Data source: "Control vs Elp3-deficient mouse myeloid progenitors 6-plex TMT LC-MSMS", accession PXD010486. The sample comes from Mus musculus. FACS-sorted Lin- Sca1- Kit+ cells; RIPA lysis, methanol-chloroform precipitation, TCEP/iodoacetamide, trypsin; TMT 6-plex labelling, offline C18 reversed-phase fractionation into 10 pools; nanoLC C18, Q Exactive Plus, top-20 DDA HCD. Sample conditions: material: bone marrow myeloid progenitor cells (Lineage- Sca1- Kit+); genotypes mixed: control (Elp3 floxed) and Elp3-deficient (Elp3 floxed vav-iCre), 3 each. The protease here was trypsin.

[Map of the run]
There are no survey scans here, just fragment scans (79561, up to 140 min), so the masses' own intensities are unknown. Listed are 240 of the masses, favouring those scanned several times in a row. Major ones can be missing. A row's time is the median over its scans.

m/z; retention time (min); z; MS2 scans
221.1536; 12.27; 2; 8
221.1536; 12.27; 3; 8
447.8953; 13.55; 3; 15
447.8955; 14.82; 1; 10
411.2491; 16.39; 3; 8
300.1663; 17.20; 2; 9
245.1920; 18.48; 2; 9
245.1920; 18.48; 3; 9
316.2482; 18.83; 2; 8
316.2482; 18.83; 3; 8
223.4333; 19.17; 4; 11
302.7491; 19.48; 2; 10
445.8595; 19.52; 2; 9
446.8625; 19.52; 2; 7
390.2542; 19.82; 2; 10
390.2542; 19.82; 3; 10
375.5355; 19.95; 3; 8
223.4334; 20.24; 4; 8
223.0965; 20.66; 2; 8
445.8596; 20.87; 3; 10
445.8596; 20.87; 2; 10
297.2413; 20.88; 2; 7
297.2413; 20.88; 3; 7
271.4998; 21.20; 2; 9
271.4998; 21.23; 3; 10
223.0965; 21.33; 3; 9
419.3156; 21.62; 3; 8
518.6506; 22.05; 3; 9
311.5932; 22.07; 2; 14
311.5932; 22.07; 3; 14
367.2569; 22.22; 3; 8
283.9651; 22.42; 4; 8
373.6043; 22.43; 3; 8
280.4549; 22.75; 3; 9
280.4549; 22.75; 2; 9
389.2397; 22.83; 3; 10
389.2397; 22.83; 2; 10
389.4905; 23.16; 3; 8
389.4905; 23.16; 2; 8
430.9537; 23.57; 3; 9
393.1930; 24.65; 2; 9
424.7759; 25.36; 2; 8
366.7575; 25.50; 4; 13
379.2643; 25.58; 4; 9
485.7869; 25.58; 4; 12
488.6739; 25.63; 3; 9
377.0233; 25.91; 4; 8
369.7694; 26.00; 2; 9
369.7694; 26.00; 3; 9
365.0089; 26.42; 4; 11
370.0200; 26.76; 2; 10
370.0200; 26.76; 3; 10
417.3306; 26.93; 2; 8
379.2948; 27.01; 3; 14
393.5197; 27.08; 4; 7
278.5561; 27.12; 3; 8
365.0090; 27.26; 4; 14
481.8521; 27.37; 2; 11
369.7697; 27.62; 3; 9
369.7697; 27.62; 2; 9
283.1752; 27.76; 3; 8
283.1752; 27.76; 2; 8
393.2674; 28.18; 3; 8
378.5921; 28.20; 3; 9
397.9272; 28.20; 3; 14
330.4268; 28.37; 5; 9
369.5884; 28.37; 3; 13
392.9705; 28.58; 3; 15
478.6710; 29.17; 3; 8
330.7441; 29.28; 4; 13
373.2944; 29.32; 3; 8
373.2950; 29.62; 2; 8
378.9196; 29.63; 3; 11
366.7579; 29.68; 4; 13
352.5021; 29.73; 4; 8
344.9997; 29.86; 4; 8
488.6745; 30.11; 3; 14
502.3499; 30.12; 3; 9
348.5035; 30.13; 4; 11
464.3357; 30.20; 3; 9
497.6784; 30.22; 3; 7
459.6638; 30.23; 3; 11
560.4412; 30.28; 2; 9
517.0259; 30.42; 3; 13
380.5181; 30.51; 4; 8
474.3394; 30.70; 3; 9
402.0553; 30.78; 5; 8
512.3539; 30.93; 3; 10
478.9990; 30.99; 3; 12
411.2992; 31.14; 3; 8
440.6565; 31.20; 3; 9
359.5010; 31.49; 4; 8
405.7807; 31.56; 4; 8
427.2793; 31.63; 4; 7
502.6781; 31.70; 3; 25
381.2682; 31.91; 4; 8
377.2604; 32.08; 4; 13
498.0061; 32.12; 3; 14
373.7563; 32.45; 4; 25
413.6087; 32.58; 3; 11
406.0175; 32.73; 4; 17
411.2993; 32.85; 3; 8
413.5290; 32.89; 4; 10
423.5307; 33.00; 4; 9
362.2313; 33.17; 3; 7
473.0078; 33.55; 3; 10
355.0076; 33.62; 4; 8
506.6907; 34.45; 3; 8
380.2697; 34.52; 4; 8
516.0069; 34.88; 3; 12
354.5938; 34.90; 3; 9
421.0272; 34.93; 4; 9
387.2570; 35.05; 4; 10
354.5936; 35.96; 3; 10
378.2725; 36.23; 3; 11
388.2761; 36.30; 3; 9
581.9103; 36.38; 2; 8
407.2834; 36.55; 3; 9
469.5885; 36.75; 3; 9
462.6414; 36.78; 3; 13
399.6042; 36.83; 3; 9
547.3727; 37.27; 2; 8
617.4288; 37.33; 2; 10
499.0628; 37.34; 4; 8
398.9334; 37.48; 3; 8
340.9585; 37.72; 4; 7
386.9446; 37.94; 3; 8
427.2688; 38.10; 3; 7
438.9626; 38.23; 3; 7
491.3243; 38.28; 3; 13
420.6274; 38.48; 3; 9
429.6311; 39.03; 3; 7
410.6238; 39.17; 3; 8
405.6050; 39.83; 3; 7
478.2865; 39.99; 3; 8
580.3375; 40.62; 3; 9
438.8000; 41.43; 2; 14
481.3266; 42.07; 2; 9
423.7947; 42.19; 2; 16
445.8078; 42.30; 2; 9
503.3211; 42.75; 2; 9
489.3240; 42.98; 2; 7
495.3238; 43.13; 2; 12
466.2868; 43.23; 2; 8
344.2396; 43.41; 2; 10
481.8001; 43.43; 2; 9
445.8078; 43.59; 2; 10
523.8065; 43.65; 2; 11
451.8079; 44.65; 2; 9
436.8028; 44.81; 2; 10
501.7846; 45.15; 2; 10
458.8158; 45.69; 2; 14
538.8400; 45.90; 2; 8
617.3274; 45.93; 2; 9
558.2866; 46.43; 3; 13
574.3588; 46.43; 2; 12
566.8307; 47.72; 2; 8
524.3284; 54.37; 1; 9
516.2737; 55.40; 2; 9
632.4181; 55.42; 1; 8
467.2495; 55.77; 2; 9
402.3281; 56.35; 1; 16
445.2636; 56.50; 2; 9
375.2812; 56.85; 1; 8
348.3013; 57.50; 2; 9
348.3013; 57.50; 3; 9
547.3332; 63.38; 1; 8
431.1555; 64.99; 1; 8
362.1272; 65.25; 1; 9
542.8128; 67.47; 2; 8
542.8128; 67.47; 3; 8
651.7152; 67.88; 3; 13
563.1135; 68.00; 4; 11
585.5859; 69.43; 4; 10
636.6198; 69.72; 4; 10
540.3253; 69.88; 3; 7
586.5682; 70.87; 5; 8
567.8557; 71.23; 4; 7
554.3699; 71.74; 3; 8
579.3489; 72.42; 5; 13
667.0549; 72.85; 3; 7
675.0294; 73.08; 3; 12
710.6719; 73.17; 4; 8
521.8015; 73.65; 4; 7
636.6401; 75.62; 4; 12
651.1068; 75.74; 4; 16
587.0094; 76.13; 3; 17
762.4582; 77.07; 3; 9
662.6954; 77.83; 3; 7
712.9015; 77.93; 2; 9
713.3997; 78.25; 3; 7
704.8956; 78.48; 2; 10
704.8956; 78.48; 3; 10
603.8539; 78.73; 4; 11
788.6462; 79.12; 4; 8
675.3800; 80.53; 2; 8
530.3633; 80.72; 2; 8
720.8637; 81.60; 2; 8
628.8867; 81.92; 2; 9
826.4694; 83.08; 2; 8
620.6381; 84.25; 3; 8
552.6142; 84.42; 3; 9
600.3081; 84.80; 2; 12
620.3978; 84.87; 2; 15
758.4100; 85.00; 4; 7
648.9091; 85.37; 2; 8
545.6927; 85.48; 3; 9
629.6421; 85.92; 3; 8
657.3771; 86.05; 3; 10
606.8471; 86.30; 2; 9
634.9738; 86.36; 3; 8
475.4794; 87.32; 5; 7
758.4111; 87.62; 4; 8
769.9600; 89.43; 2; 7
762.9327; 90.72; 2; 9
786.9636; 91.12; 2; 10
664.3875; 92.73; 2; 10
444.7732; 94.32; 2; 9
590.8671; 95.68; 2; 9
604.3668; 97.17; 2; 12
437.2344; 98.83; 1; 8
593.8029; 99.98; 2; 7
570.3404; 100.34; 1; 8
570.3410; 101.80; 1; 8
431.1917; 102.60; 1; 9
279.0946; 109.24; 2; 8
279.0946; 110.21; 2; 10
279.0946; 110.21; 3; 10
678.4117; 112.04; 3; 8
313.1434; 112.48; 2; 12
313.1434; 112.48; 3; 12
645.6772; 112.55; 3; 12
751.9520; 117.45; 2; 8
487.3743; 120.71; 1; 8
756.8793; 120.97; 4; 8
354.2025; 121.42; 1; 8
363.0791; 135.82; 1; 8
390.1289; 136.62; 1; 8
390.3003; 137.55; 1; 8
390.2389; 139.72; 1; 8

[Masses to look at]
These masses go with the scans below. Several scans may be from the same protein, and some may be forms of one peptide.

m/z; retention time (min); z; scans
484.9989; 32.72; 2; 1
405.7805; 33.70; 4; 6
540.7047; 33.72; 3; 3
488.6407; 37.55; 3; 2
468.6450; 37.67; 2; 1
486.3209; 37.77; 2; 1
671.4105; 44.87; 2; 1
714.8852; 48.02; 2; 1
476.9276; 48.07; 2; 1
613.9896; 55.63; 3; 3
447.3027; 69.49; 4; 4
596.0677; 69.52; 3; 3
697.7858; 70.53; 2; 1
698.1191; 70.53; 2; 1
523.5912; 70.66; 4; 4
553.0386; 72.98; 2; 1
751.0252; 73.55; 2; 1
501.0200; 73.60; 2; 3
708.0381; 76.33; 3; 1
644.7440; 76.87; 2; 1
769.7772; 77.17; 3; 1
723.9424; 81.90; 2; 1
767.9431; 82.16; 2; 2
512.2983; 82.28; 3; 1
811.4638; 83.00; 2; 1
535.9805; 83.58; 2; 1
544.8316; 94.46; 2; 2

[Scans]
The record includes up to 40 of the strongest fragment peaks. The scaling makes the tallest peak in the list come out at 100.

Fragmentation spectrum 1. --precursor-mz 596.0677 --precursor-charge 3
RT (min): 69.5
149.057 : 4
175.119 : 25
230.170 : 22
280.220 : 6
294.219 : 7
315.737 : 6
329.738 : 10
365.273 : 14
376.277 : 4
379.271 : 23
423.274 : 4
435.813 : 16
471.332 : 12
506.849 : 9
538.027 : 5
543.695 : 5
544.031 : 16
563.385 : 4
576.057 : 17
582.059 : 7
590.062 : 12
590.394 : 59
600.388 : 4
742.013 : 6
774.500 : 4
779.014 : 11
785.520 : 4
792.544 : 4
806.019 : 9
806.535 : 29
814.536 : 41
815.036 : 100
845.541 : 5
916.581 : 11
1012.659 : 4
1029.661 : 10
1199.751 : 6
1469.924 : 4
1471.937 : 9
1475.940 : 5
First choice: [TMT6plex]-K[TMT6plex]AVLAALK[TMT6plex]ER 0.99
From: Valine--tRNA ligase (Vars1, Q9Z1Q9)
Fragment assignments: y1 at 175.119, y4 at 774.500, y5 at 845.541, y5 2+ at 423.274, y6 at 916.581, y7 at 1029.661, y9 2+ at 600.388, b1 2+ at 294.219, b2 2+ at 329.738, b3 2+ at 379.271, b4 2+ at 435.813, b5 2+ at 471.332, b6 2+ at 506.849, b9 2+ at 806.535, prec-H2O 3+ at 590.062, prec-NH3 3+ at 590.394, cleaved tag at 230.170

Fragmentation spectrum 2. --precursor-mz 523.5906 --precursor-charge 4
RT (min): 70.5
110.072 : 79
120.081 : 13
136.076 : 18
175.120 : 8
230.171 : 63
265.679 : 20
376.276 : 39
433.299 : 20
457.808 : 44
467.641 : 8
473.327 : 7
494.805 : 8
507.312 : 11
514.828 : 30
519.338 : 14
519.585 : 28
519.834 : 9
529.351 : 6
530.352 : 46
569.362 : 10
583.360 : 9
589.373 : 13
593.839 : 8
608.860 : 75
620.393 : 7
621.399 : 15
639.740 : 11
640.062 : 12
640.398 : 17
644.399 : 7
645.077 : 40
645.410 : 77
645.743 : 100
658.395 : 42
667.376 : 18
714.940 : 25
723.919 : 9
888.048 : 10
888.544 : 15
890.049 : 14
First choice: [TMT6plex]-LVK[TMT6plex]DK[TMT6plex]EALMK[TMT6plex] 0.90
From: Myb-binding protein 1A (Mybbp1a, Q7TPV4)
Fragment assignments: y1 at 376.276, y2 at 507.312, y6 2+ at 589.373, b4 2+ at 457.808, b6 3+ at 467.641, prec-NH3 4+ at 519.338, cleaved tag at 230.171, prec-NH3 4+ isotope at 519.585, prec-NH3 4+ 2nd isotope at 519.834

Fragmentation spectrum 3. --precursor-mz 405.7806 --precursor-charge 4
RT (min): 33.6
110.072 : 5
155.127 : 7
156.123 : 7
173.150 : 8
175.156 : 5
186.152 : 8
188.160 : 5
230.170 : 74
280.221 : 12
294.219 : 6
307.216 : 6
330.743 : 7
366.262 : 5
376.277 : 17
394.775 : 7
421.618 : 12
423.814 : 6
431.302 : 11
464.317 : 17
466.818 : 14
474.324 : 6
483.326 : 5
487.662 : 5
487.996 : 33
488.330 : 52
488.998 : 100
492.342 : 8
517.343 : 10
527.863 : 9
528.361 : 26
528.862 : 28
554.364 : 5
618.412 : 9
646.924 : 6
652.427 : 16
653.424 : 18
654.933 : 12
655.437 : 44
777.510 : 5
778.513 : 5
First choice: [TMT6plex]-K[TMT6plex]TAGAK[TMT6plex]K[TMT6plex] 0.90
From: Histone H1.5 (H1-5, P43276)
Fragment assignments: y1 at 376.277, y4 2+ at 431.302, y5 2+ at 466.818, y6 2+ at 517.343, b1 2+ at 294.219, cleaved tag at 230.170

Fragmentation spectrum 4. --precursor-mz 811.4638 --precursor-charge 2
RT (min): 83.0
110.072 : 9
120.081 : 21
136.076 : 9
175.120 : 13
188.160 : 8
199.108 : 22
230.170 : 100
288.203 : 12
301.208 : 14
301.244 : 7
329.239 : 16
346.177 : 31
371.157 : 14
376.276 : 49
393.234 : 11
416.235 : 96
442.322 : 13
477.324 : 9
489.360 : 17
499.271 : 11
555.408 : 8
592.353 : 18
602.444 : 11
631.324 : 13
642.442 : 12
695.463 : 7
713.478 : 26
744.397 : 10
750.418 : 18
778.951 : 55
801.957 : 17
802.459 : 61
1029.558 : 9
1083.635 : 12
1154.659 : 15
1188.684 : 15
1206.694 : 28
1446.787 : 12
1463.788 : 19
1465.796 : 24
First choice: [TMT6plex]-ADP[Oxidation]SQFELLK[TMT6plex] 0.70
From: Ribosomal protein S6 kinase alpha-1 (Rps6ka1, P18653) (or a close relative), if the peptide is right
Fragment assignments: y1 at 376.276, y2 at 489.360, y3 at 602.444, y8 at 1206.694, b1 at 301.208, b2 at 416.235, y4-H2O at 713.478, y8-H2O at 1188.684, prec-H2O 2+ at 802.459, immonium F at 120.081, cleaved tag at 230.170

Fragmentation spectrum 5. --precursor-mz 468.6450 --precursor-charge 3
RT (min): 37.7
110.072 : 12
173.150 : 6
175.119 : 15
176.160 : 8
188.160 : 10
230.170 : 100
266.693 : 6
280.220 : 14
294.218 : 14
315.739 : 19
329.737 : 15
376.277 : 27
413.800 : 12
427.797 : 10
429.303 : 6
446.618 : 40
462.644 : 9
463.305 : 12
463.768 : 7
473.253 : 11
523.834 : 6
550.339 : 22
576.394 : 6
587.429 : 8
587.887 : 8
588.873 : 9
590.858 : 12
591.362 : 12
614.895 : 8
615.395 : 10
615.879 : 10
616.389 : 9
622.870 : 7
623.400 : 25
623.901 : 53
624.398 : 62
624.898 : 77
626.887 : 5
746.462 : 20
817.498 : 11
First choice: [TMT6plex]-K[TMT6plex]APVSSK[TMT6plex] 0.98
From: Non-SMC condensin I complex, subunit G (Ncapg, E9PWG6)
Fragment assignments: y1 at 376.277, y2 at 463.305, y3 at 550.339, y5 at 746.462, y6 at 817.498, b1 at 587.429, b1 2+ at 294.218, b2 2+ at 329.737, b4 2+ at 427.797, prec-H2O 3+ at 462.644, cleaved tag at 230.170

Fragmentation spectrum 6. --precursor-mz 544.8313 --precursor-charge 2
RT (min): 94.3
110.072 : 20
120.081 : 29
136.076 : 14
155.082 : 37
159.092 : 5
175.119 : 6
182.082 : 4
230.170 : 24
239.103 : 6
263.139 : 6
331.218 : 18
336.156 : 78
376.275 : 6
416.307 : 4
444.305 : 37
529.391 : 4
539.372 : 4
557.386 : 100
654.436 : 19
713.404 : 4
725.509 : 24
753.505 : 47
First choice: [TMT6plex]-TLLPVPGY 0.99
From: Valine--tRNA ligase (Vars1, Q9Z1Q9)
Fragment assignments: y1 at 182.082, y2 at 239.103, y3 at 336.156, b1 at 331.218, b2 at 444.305, b3 at 557.386, b4 at 654.436, b5 at 753.505, b3-H2O at 539.372, a2 at 416.307, a3 at 529.391, a5 at 725.509, int. PG at 155.082, immonium Y at 136.076, cleaved tag at 230.170

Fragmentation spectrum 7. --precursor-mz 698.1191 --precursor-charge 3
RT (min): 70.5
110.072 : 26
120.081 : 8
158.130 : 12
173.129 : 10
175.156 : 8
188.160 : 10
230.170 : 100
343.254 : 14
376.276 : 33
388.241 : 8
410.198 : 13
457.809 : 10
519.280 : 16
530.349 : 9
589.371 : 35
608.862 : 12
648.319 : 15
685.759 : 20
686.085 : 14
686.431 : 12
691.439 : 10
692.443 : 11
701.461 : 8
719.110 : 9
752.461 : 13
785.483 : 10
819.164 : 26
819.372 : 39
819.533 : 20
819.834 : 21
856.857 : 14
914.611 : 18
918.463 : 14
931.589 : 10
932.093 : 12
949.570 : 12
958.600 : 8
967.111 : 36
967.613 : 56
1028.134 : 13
First choice: [TMT6plex]-LVK[TMT6plex]DK[TMT6plex]EALMK[TMT6plex] picked at isotope +1 0.60
From: Myb-binding protein 1A (Mybbp1a, Q7TPV4), if the peptide is right
Fragment assignments: y1 at 376.276, y4 at 691.439, y6 2+ at 589.371, b1 at 343.254, b4 at 914.611, b4 2+ at 457.809, b6-NH3 2+ at 692.443, cleaved tag at 230.170

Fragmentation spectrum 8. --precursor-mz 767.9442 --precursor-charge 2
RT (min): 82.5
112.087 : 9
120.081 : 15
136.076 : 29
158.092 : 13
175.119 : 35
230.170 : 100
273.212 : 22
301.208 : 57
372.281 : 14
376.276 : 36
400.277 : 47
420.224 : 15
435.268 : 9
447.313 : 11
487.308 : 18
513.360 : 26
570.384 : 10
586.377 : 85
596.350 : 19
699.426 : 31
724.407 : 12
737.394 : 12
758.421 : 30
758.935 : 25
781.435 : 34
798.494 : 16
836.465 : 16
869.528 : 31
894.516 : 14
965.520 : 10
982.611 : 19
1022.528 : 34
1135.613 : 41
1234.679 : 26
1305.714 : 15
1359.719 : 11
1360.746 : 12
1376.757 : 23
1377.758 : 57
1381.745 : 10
First choice: [TMT6plex]-AVLGEVALYSGAR 0.99
From: Valine--tRNA ligase (Vars1, Q9Z1Q9)
Fragment assignments: y1 at 175.119, y7 at 737.394, y8 at 836.465, y10 at 1022.528, y11 at 1135.613, y12 at 1234.679, b1 at 301.208, b2 at 400.277, b3 at 513.360, b4 at 570.384, b5 at 699.426, b6 at 798.494, b7 at 869.528, b8 at 982.611, y1-NH3 at 158.092, a1 at 273.212, a2 at 372.281, prec-H2O 2+ at 758.935, immonium R-NH3 at 112.087, immonium Y at 136.076, cleaved tag at 230.170

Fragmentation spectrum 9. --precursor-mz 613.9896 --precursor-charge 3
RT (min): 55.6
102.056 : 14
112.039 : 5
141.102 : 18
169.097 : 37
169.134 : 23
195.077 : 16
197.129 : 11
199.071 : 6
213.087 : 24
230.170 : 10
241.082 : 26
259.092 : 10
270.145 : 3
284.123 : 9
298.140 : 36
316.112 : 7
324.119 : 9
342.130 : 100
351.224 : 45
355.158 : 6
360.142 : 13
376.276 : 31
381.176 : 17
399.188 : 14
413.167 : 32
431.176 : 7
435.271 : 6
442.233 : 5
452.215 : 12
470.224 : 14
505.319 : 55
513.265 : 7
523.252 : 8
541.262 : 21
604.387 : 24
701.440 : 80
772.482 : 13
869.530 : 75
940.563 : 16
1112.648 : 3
First choice: [Acetyl]-SETAPAETAAPAPVEK[TMT6plex] 0.99
From: Histone H1.5 (H1-5, P43276)
Fragment assignments: y1 at 376.276, y2 at 505.319, y3 at 604.387, y4 at 701.440, y4 2+ at 351.224, y5 at 772.482, y6 at 869.530, y6 2+ at 435.271, y7 at 940.563, y9 at 1112.648, b2 at 259.092, b3 at 360.142, b4 at 431.176, b2-H2O at 241.082, b3-H2O at 342.130, b4-H2O at 413.167, a1 at 102.056, int. AP-CO at 141.102, int. AP at 169.097, int. PV-CO at 169.134, int. PV at 197.129, int. TAP at 270.145, int. PAE at 298.140, int. ETAP at 399.188, int. PAETA at 470.224, int. PAETAA at 541.262, cleaved tag at 230.170

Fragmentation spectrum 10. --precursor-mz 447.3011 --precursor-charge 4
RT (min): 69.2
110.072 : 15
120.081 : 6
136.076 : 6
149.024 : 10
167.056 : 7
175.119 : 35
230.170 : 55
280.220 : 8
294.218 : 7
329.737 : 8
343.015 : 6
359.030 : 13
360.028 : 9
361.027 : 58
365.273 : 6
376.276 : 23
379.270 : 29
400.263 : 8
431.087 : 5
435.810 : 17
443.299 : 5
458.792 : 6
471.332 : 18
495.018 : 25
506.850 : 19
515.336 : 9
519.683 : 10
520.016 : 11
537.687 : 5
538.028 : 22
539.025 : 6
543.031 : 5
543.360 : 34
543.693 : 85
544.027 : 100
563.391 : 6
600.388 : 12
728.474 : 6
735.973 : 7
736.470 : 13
The same neutral mass as scan 1, at another charge and at about the same time. The peaks in common include scan 1's b1 2+, b2 2+, b3 2+, b4 2+, b5 2+, b6 2+, y1 and y9 2+.
First choice: [TMT6plex]-K[TMT6plex]AVLAALK[TMT6plex]ER 0.99
From: Valine--tRNA ligase (Vars1, Q9Z1Q9)
Fragment assignments: y1 at 175.119, y6 2+ at 458.792, y7 2+ at 515.336, y9 2+ at 600.388, b1 2+ at 294.218, b2 2+ at 329.737, b3 2+ at 379.270, b4 2+ at 435.810, b5 2+ at 471.332, b6 2+ at 506.850, b7 2+ at 563.391, b8 3+ at 495.018, b9 3+ at 538.028, cleaved tag at 230.170

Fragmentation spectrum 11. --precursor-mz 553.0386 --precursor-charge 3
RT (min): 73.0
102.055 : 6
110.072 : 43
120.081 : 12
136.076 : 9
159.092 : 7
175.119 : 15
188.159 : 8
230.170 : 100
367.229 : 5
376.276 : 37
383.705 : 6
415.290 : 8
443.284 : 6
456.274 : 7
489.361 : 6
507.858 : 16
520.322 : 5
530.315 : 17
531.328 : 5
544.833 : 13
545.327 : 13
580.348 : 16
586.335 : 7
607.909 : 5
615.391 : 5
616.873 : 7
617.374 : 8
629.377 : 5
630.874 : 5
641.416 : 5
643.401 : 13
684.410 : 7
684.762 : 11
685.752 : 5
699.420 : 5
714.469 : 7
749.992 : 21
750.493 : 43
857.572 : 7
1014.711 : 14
First choice: [TMT6plex]-GGVSLPALK[TMT6plex]K[TMT6plex] 0.90
From: Histone H1.5 (H1-5, P43276)
Fragment assignments: y1 at 376.276, y5 at 1014.711, y5 2+ at 507.858, y7 2+ at 607.909, b3 at 443.284, b4 at 530.315, b5 at 643.401, b9 2+ at 641.416, a3 at 415.290, cleaved tag at 230.170

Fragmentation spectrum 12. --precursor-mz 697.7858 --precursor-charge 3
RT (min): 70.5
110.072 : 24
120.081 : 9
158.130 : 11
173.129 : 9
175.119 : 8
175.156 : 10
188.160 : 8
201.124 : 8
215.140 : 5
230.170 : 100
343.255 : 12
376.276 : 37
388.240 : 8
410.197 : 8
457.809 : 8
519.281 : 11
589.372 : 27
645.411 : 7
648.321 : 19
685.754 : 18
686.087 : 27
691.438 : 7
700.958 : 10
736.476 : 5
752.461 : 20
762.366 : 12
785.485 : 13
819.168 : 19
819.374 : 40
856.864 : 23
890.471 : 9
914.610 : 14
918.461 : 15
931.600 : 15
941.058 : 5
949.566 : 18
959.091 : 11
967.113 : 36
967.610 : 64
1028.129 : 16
The same neutral mass as scan 2, in a different charge state and at about the same time. Shared peaks include that scan's b4 2+, y1 and y6 2+.
First choice: [TMT6plex]-LVK[TMT6plex]DK[TMT6plex]EALMK[TMT6plex] 0.99
From: Myb-binding protein 1A (Mybbp1a, Q7TPV4)
Fragment assignments: y1 at 376.276, y4 at 691.438, y6 2+ at 589.372, b1 at 343.255, b4 at 914.610, b4 2+ at 457.809, b6 2+ at 700.958, b7 2+ at 736.476, cleaved tag at 230.170

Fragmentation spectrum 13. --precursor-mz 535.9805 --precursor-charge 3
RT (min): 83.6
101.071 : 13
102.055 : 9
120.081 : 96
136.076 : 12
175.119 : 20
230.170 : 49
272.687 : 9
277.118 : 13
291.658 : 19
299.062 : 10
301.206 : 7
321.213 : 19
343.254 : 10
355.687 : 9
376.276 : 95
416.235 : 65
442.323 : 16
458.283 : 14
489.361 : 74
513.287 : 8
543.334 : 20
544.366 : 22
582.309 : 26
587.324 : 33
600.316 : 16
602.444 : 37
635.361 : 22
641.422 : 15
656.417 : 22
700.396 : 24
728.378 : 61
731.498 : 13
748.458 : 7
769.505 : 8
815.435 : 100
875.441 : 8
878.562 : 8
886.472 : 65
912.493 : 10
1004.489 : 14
First choice: [TMT6plex]-ADPSQFELLK[TMT6plex] 0.99
From: Ribosomal protein S6 kinase alpha-1 (Rps6ka1, P18653) (or a close relative)
Fragment assignments: y1 at 376.276, y2 at 489.361, y3 at 602.444, y5 at 878.562, b1 at 301.206, b2 at 416.235, b3 at 513.287, b4 at 600.316, b5 at 728.378, b6 at 875.441, b7 at 1004.489, b4-H2O at 582.309, int. FE at 277.118, immonium Q at 101.071, immonium E at 102.055, immonium F at 120.081, cleaved tag at 230.170
Probably mixed in: [TMT6plex]-LEAIITPPPAK[TMT6plex] (3+), giving b3 at 543.334, y3 at 544.366, y4 at 641.422, b4 at 656.417, b5 at 769.505

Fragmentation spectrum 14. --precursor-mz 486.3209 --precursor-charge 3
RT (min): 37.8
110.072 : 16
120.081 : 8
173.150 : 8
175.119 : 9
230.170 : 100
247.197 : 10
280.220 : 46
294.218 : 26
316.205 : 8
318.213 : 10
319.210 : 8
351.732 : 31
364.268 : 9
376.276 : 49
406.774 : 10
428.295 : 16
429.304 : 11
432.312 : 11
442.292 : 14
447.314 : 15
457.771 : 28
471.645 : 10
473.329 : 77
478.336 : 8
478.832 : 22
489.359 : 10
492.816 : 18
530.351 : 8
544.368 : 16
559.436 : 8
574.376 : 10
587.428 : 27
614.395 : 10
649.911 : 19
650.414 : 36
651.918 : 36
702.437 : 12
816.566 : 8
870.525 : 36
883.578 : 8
First choice: [TMT6plex]-K[TMT6plex]PAGATPK[TMT6plex] 0.99
From: Histone H1.5 (H1-5, P43276)
Fragment assignments: y1 at 376.276, y2 at 473.329, y3 at 574.376, y5 at 702.437, y7 at 870.525, b1 at 587.428, b1 2+ at 294.218, b4 2+ at 406.774, b5 at 883.578, b5 2+ at 442.292, b6 2+ at 492.816, a1 at 559.436, cleaved tag at 230.170

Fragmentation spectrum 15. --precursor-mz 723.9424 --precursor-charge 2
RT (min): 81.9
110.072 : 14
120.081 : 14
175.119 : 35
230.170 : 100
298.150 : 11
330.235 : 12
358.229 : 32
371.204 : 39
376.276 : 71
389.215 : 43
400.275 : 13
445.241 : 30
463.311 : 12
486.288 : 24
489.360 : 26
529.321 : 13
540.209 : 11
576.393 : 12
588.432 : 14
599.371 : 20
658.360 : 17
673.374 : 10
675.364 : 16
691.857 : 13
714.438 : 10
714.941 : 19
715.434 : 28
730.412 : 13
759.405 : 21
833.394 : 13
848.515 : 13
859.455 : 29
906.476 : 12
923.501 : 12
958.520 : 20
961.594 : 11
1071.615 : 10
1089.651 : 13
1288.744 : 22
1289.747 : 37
First choice: [TMT6plex]-QQLMEVLK[TMT6plex] 0.99
From: Myb-binding protein 1A (Mybbp1a, Q7TPV4)
Fragment assignments: y1 at 376.276, y2 at 489.360, y3 at 588.432, y5 at 848.515, y6 at 961.594, y7 at 1089.651, b1 at 358.229, b2 at 486.288, b3 at 599.371, b4 at 730.412, b5 at 859.455, b6 at 958.520, b7 at 1071.615, a1 at 330.235, prec-H2O 2+ at 714.941, prec-NH3 2+ at 715.434, cleaved tag at 230.170

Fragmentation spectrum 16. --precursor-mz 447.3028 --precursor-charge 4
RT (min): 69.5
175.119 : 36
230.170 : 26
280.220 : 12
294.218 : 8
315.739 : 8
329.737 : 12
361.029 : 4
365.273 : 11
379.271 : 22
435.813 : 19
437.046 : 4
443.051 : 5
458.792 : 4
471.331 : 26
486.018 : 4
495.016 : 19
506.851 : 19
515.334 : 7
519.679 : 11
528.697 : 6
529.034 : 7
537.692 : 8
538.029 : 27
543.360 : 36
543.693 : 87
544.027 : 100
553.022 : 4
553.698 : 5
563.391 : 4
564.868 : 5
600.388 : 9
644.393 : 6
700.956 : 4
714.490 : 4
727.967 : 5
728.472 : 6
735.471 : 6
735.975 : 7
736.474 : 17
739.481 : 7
Same neutral mass as scan 1, in a different charge state and at about the same time. Recurring here: scan 1's b1 2+, b2 2+, b3 2+, b4 2+, b5 2+, b6 2+, y1 and y9 2+.
First choice: [TMT6plex]-K[TMT6plex]AVLAALK[TMT6plex]ER 0.99
From: Valine--tRNA ligase (Vars1, Q9Z1Q9)
Fragment assignments: y1 at 175.119, y6 2+ at 458.792, y7 2+ at 515.334, y8 2+ at 564.868, y9 2+ at 600.388, b1 2+ at 294.218, b2 2+ at 329.737, b3 2+ at 379.271, b4 2+ at 435.813, b5 2+ at 471.331, b6 2+ at 506.851, b7 2+ at 563.391, b8 3+ at 495.016, b9 3+ at 538.029, y3-NH3 at 644.393, prec-NH3 4+ at 443.051, cleaved tag at 230.170

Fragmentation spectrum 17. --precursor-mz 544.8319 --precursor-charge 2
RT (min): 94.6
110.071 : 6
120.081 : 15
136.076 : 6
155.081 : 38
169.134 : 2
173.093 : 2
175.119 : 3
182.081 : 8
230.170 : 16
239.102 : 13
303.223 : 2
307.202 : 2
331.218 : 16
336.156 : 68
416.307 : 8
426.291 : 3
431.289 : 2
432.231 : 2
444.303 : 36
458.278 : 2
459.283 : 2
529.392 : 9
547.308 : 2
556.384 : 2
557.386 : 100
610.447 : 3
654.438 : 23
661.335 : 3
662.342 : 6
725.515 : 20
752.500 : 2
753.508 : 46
The same precursor as scan 6 and at about the same time. The peaks in common include that scan's b1, b2, b3, b4, b5, y1, y2 and y3.
First choice: [TMT6plex]-TLLPVPGY 0.99
From: Valine--tRNA ligase (Vars1, Q9Z1Q9)
Fragment assignments: y1 at 182.081, y2 at 239.102, y3 at 336.156, b1 at 331.218, b2 at 444.303, b3 at 557.386, b4 at 654.438, b5 at 753.508, b2-H2O at 426.291, a1 at 303.223, a2 at 416.307, a3 at 529.392, a5 at 725.515, int. PG at 155.081, immonium Y at 136.076, cleaved tag at 230.170

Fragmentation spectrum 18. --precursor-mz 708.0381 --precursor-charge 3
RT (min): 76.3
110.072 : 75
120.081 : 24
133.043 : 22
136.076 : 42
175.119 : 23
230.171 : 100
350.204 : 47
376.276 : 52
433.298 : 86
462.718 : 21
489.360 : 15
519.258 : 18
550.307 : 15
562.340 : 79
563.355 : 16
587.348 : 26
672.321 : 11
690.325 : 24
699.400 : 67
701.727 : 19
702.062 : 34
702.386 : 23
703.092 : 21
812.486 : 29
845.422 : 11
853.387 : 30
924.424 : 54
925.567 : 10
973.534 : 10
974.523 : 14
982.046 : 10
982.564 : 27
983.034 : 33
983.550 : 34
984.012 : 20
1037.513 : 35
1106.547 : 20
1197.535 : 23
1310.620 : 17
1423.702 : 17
First choice: [TMT6plex]-DNSGSYALC[Carbamidomethyl]LLHEGK[TMT6plex] 0.99
From: Tyrosine-protein kinase SYK (Syk, P48025)
Fragment assignments: y1 at 376.276, y2 at 433.298, y3 at 562.340, y4 at 699.400, y4 2+ at 350.204, y5 at 812.486, y6 at 925.567, b5 at 690.325, b6 at 853.387, b7 at 924.424, b8 at 1037.513, b9 at 1197.535, b10 at 1310.620, b11 at 1423.702, b13 2+ at 845.422, b5-H2O at 672.321, immonium H at 110.072, immonium C(cam) at 133.043, immonium Y at 136.076, cleaved tag at 230.171

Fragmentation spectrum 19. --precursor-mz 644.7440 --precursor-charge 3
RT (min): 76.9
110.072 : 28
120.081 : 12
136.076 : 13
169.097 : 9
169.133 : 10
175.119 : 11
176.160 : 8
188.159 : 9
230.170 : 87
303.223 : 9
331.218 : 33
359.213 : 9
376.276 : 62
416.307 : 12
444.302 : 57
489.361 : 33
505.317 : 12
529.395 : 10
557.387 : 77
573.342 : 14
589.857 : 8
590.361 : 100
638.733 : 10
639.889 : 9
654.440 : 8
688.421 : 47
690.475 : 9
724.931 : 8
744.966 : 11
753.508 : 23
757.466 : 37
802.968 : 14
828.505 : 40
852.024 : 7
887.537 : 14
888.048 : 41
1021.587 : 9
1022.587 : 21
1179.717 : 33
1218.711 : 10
Against scan 17, this peptide measures about 843.56 Da heavier. Recurring here: that scan's b1, b2, b3, b4 and b5. Shifted by that mass: scan 17's y3 to 1179.717 (y6 here).
First choice: [TMT6plex]-TLLPVPGYK[TMT6plex]EK[TMT6plex] 0.99
From: Valine--tRNA ligase (Vars1, Q9Z1Q9)
Fragment assignments: y1 at 376.276, y2 at 505.317, y6 at 1179.717, y6 2+ at 590.361, y7 2+ at 639.889, y8 2+ at 688.421, y9 2+ at 744.966, b1 at 331.218, b2 at 444.302, b3 at 557.387, b4 at 654.440, b5 at 753.508, a1 at 303.223, a2 at 416.307, a3 at 529.395, prec-H2O 3+ at 638.733, immonium Y at 136.076, cleaved tag at 230.170

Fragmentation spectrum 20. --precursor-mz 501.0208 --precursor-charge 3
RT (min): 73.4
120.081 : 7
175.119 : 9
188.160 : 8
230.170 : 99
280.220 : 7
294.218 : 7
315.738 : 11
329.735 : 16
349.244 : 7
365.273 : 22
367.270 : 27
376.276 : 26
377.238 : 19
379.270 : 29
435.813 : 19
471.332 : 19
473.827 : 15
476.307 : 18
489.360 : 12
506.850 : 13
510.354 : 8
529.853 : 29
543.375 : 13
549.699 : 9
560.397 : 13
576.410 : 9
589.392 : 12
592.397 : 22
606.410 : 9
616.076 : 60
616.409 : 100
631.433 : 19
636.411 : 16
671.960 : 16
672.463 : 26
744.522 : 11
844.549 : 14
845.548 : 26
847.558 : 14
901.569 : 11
Relative to scan 10, this peptide measures about 285.13 Da lighter. Shared peaks include scan 10's b1 2+, b2 2+, b3 2+, b4 2+, b5 2+ and b6 2+.
First choice: [TMT6plex]-K[TMT6plex]AVLAALK[TMT6plex] 0.99
From: Valine--tRNA ligase (Vars1, Q9Z1Q9)
Fragment assignments: y1 at 376.276, y2 at 489.360, y3 at 560.397, y4 at 631.433, y5 at 744.522, b1 2+ at 294.218, b2 2+ at 329.735, b3 2+ at 379.270, b4 2+ at 435.813, b5 2+ at 471.332, b6 2+ at 506.850, y3-NH3 at 543.375, cleaved tag at 230.170

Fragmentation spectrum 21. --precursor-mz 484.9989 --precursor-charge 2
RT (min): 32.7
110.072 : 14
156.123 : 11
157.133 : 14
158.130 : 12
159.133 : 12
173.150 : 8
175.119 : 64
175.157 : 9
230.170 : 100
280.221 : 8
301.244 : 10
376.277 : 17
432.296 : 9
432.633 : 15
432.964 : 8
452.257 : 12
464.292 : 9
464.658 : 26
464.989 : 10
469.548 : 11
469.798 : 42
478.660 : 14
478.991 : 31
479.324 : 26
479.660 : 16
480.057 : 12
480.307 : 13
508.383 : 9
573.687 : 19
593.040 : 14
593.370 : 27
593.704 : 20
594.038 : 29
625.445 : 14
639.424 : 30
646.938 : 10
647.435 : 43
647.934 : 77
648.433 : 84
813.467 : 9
First choice: not identified

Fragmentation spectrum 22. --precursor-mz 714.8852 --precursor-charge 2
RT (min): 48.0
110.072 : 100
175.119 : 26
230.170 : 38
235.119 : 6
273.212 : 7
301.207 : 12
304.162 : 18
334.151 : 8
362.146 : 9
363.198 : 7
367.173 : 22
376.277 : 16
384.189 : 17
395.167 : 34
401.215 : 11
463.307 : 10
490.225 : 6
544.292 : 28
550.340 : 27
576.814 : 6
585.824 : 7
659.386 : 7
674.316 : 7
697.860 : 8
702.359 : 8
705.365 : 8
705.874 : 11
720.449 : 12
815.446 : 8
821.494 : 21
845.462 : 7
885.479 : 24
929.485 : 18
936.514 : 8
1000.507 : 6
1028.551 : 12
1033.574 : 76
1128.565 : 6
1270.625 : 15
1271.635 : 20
First choice: [TMT6plex]-AQDASLNVPER 0.99
From: Myb-binding protein 1A (Mybbp1a, Q7TPV4)
Fragment assignments: y1 at 175.119, y2 at 304.162, y3 at 401.215, y8 at 885.479, y9 at 1000.507, y10 at 1128.565, b1 at 301.207, b3 at 544.292, b5 at 702.359, b6 at 815.446, b7 at 929.485, b8 at 1028.551, y3-NH3 at 384.189, a1 at 273.212, cleaved tag at 230.170

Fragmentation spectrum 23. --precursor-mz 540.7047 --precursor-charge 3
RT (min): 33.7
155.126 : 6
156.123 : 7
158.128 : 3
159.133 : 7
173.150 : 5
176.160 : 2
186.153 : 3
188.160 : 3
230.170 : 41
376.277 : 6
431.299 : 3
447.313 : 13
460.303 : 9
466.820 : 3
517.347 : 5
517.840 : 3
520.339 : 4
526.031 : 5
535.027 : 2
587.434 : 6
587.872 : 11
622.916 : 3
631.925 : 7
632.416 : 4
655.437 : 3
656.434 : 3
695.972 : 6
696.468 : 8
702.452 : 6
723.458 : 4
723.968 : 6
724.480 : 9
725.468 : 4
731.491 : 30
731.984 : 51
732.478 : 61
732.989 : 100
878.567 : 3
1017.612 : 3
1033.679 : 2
The same neutral mass as scan 3, in a different charge state and at about the same time. Recurring here: that scan's y1, y4 2+, y5 2+ and y6 2+.
First choice: [TMT6plex]-K[TMT6plex]TAGAK[TMT6plex]K[TMT6plex] 0.75; alternatively [TMT6plex]-K[TMT6plex]ATK[TMT6plex]GAK[TMT6plex] 0.10
Different peptides fit this precursor.
From: Histone H1.5 (H1-5, P43276), if the peptide is right
Fragment assignments (first sequence): y1 at 376.277, y4 2+ at 431.299, y5 2+ at 466.820, y6 at 1033.679, y6 2+ at 517.347, b1 at 587.434, b6 2+ at 622.916, prec-NH3 3+ at 535.027, cleaved tag at 230.170

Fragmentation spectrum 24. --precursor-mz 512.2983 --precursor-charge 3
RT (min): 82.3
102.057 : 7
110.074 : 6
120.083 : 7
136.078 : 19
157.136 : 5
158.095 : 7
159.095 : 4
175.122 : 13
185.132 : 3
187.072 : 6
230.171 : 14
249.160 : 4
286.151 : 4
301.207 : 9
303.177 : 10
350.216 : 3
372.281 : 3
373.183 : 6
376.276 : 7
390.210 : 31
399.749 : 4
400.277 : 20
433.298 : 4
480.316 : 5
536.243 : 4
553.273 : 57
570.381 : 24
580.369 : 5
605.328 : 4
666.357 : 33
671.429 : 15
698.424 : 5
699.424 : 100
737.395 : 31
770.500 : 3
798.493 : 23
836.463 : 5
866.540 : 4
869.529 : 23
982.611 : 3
Same neutral mass as scan 8, in a different charge state and at about the same time. The peaks in common include that scan's b2, b4, b5, b6, b7, b8, y7 and y8.
First choice: [TMT6plex]-AVLGEVALYSGAR 0.99
From: Valine--tRNA ligase (Vars1, Q9Z1Q9)
Fragment assignments: y3 at 303.177, y4 at 390.210, y5 at 553.273, y6 at 666.357, y7 at 737.395, y8 at 836.463, b1 at 301.207, b2 at 400.277, b4 at 570.381, b5 at 699.424, b6 at 798.493, b7 at 869.529, b8 at 982.611, y3-NH3 at 286.151, y4-NH3 at 373.183, y5-NH3 at 536.243, a2 at 372.281, a5 at 671.429, a6 at 770.500, int. GE at 187.072, immonium Y at 136.078, cleaved tag at 230.171

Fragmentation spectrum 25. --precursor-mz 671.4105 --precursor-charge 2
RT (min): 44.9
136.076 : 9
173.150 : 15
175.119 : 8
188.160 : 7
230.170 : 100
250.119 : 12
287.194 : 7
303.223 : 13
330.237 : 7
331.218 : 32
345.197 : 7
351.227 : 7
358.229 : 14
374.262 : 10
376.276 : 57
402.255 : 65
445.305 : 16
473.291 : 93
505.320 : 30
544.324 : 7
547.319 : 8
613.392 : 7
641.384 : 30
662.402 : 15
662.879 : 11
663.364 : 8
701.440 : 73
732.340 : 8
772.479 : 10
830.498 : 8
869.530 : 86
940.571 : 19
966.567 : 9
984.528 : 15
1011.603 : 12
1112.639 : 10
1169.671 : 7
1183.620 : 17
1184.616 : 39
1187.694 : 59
Relative to scan 9, this peptide measures about 498.14 Da lighter. Shared peaks include that scan's y1, y2, y4, y4 2+, y5, y6 and y7.
First choice: [TMT6plex]-TAAPAPVEK[TMT6plex] 0.99
From: Histone H1.5 (H1-5, P43276)
Fragment assignments: y1 at 376.276, y2 at 505.320, y4 at 701.440, y4 2+ at 351.227, y5 at 772.479, y6 at 869.530, y7 at 940.571, y8 at 1011.603, b1 at 331.218, b2 at 402.255, b3 at 473.291, b5 at 641.384, a1 at 303.223, a2 at 374.262, a5 at 613.392, prec-H2O 2+ at 662.402, cleaved tag at 230.170

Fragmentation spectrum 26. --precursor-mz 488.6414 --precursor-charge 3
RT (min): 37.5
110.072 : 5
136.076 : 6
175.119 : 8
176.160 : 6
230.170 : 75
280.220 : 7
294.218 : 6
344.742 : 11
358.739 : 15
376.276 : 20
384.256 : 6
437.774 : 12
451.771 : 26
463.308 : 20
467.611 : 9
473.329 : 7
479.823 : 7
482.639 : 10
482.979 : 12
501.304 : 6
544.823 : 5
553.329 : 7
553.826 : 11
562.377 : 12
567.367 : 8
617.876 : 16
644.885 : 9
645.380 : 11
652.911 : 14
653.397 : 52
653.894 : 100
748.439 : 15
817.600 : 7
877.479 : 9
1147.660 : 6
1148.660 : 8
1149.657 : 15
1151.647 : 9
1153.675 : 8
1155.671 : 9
First choice: none found

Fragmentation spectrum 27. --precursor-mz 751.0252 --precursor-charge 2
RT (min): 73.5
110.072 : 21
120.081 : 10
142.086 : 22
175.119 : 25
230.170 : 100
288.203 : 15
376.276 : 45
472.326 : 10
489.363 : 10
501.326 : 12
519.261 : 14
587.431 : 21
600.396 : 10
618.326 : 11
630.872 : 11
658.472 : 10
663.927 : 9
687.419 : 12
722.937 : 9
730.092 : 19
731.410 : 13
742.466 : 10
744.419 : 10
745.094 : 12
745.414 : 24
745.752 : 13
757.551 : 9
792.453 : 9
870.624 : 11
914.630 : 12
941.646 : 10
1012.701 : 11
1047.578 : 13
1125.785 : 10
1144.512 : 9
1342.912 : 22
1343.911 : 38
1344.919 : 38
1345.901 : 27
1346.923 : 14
First choice: [TMT6plex]-K[TMT6plex]AVLAALK[TMT6plex] 0.99
From: Valine--tRNA ligase (Vars1, Q9Z1Q9)
Fragment assignments: y1 at 376.276, y2 at 489.363, y7 at 914.630, b1 at 587.431, b2 at 658.472, b4 at 870.624, b6 at 1012.701, b7 at 1125.785, cleaved tag at 230.170

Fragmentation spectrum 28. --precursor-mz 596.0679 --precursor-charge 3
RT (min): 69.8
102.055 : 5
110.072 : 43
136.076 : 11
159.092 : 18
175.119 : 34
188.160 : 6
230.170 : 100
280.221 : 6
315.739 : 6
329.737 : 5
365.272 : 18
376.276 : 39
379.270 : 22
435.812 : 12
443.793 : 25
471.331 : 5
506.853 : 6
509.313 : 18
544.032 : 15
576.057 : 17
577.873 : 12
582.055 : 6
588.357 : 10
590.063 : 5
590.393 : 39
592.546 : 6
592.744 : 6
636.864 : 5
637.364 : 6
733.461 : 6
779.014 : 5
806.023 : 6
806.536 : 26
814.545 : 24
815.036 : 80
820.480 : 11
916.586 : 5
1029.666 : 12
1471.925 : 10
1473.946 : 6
The same neutral mass as scan 16, in a different charge state and at about the same time. The peaks in common include scan 16's b2 2+, b3 2+, b4 2+, b5 2+, b6 2+ and y1.
First choice: [TMT6plex]-K[TMT6plex]AVLAALK[TMT6plex]ER 0.99
From: Valine--tRNA ligase (Vars1, Q9Z1Q9)
Fragment assignments: y1 at 175.119, y6 at 916.586, y7 at 1029.666, b2 2+ at 329.737, b3 2+ at 379.270, b4 2+ at 435.812, b5 2+ at 471.331, b6 2+ at 506.853, b9 2+ at 806.536, prec-H2O 3+ at 590.063, prec-NH3 3+ at 590.393, immonium E at 102.055, cleaved tag at 230.170

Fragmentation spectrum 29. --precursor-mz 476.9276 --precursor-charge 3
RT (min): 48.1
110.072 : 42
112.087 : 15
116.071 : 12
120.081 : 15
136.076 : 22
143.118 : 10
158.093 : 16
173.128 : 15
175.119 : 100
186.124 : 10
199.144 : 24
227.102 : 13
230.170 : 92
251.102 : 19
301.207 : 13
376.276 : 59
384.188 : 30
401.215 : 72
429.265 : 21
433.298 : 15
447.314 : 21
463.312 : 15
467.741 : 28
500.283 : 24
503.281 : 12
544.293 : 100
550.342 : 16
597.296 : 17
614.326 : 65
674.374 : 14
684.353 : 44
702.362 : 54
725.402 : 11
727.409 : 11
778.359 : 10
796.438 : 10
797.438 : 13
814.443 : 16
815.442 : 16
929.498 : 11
The same neutral mass as scan 22, in a different charge state and at about the same time. The peaks in common include that scan's b1, b3, b5, b6, b7, y1 and y3.
First choice: [TMT6plex]-AQDASLNVPER 0.99
From: Myb-binding protein 1A (Mybbp1a, Q7TPV4)
Fragment assignments: y1 at 175.119, y3 at 401.215, y4 at 500.283, y5 at 614.326, y6 at 727.409, y7 at 814.443, b1 at 301.207, b2 at 429.265, b3 at 544.293, b5 at 702.362, b6 at 815.442, b7 at 929.498, y1-NH3 at 158.093, y3-NH3 at 384.188, y5-NH3 at 597.296, y7-H2O at 796.438, b5-H2O at 684.353, b6-H2O at 797.438, int. PE at 227.102, immonium R-NH3 at 112.087, cleaved tag at 230.170

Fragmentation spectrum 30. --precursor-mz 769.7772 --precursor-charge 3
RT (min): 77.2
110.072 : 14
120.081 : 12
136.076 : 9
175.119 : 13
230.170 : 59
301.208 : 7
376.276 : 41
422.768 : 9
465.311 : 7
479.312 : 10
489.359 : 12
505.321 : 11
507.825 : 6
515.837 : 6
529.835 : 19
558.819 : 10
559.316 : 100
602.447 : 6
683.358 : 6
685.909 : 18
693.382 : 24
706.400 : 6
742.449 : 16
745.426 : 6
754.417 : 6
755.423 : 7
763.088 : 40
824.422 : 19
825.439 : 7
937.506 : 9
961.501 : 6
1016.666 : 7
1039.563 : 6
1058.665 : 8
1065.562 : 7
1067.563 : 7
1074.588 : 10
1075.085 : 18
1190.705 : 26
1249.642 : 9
Against scan 13, this peptide measures about 701.39 Da heavier. The peaks in common include scan 13's b1, y1, y2 and y3.
First choice: [TMT6plex]-AGSEK[TMT6plex]ADPSQFELLK[TMT6plex] 0.90
From: Ribosomal protein S6 kinase alpha-1 (Rps6ka1, P18653)
Fragment assignments: y1 at 376.276, y2 at 489.359, y3 at 602.447, y8 at 1190.705, b1 at 301.208, b7 2+ at 559.316, immonium F at 120.081, cleaved tag at 230.170

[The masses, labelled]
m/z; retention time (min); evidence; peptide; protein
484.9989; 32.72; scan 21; unlabelled; -
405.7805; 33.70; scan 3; [TMT6plex]-K[TMT6plex]TAGAK[TMT6plex]K[TMT6plex]; H1-5
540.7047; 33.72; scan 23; [TMT6plex]-K[TMT6plex]TAGAK[TMT6plex]K[TMT6plex] (uncertain); H1-5, if the peptide is right
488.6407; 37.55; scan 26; unlabelled; -
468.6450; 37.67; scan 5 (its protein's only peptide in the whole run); [TMT6plex]-K[TMT6plex]APVSSK[TMT6plex]; Ncapg (rests on one peptide)
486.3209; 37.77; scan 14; [TMT6plex]-K[TMT6plex]PAGATPK[TMT6plex]; H1-5
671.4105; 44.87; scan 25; [TMT6plex]-TAAPAPVEK[TMT6plex]; H1-5
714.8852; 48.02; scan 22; [TMT6plex]-AQDASLNVPER; Mybbp1a
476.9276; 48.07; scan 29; [TMT6plex]-AQDASLNVPER; Mybbp1a
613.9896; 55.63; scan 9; [Acetyl]-SETAPAETAAPAPVEK[TMT6plex]; H1-5
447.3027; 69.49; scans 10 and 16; [TMT6plex]-K[TMT6plex]AVLAALK[TMT6plex]ER; Vars1
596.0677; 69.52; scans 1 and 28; [TMT6plex]-K[TMT6plex]AVLAALK[TMT6plex]ER; Vars1
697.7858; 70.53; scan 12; [TMT6plex]-LVK[TMT6plex]DK[TMT6plex]EALMK[TMT6plex]; Mybbp1a
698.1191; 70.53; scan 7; [TMT6plex]-LVK[TMT6plex]DK[TMT6plex]EALMK[TMT6plex] picked at isotope +1 (uncertain); Mybbp1a, if the peptide is right
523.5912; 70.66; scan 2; [TMT6plex]-LVK[TMT6plex]DK[TMT6plex]EALMK[TMT6plex]; Mybbp1a
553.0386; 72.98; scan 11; [TMT6plex]-GGVSLPALK[TMT6plex]K[TMT6plex]; H1-5
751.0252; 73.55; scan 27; [TMT6plex]-K[TMT6plex]AVLAALK[TMT6plex]; Vars1
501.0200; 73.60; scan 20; [TMT6plex]-K[TMT6plex]AVLAALK[TMT6plex]; Vars1
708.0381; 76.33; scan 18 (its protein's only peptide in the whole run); [TMT6plex]-DNSGSYALC[Carbamidomethyl]LLHEGK[TMT6plex]; Syk (rests on one peptide)
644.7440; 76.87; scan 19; [TMT6plex]-TLLPVPGYK[TMT6plex]EK[TMT6plex]; Vars1
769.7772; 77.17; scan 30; [TMT6plex]-AGSEK[TMT6plex]ADPSQFELLK[TMT6plex]; Rps6ka1
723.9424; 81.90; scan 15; [TMT6plex]-QQLMEVLK[TMT6plex]; Mybbp1a
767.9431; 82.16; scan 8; [TMT6plex]-AVLGEVALYSGAR; Vars1
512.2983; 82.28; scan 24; [TMT6plex]-AVLGEVALYSGAR; Vars1
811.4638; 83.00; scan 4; [TMT6plex]-ADP[Oxidation]SQFELLK[TMT6plex] (uncertain); Rps6ka1 (or a close relative), if the peptide is right
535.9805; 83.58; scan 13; [TMT6plex]-ADPSQFELLK[TMT6plex]; Rps6ka1 (or a close relative)
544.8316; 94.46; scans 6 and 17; [TMT6plex]-TLLPVPGY; Vars1

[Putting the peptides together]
- Scans 1, 6, 8, 10, 16, 17, 19, 20, 24, 27 and 28: 5 peptides of Valine--tRNA ligase (Vars1, Q9Z1Q9). These scans cover residues 202-214, 498-508 and 637-646 of its 1263 residues.
- Scans 2, 12, 15, 22 and 29: 3 peptides of Myb-binding protein 1A (Mybbp1a, Q7TPV4). These scans cover residues 147-156, 431-441 and 757-764 of its 1344 residues. Scan 7 may belong here too.
- Scans 3, 9, 11, 14 and 25: 5 peptides of Histone H1.5 (H1-5, P43276). These scans cover residues 2-17, 55-64, 130-137 and 141-147 of its 223 residues. Scan 23 may belong here too.
- Scans 13 and 30: 2 peptides of Ribosomal protein S6 kinase alpha-1 (Rps6ka1, P18653). These scans cover residues 52-66 of its 724 residues. 1 of the peptides could also come from a close relative. Scan 4 may belong here too.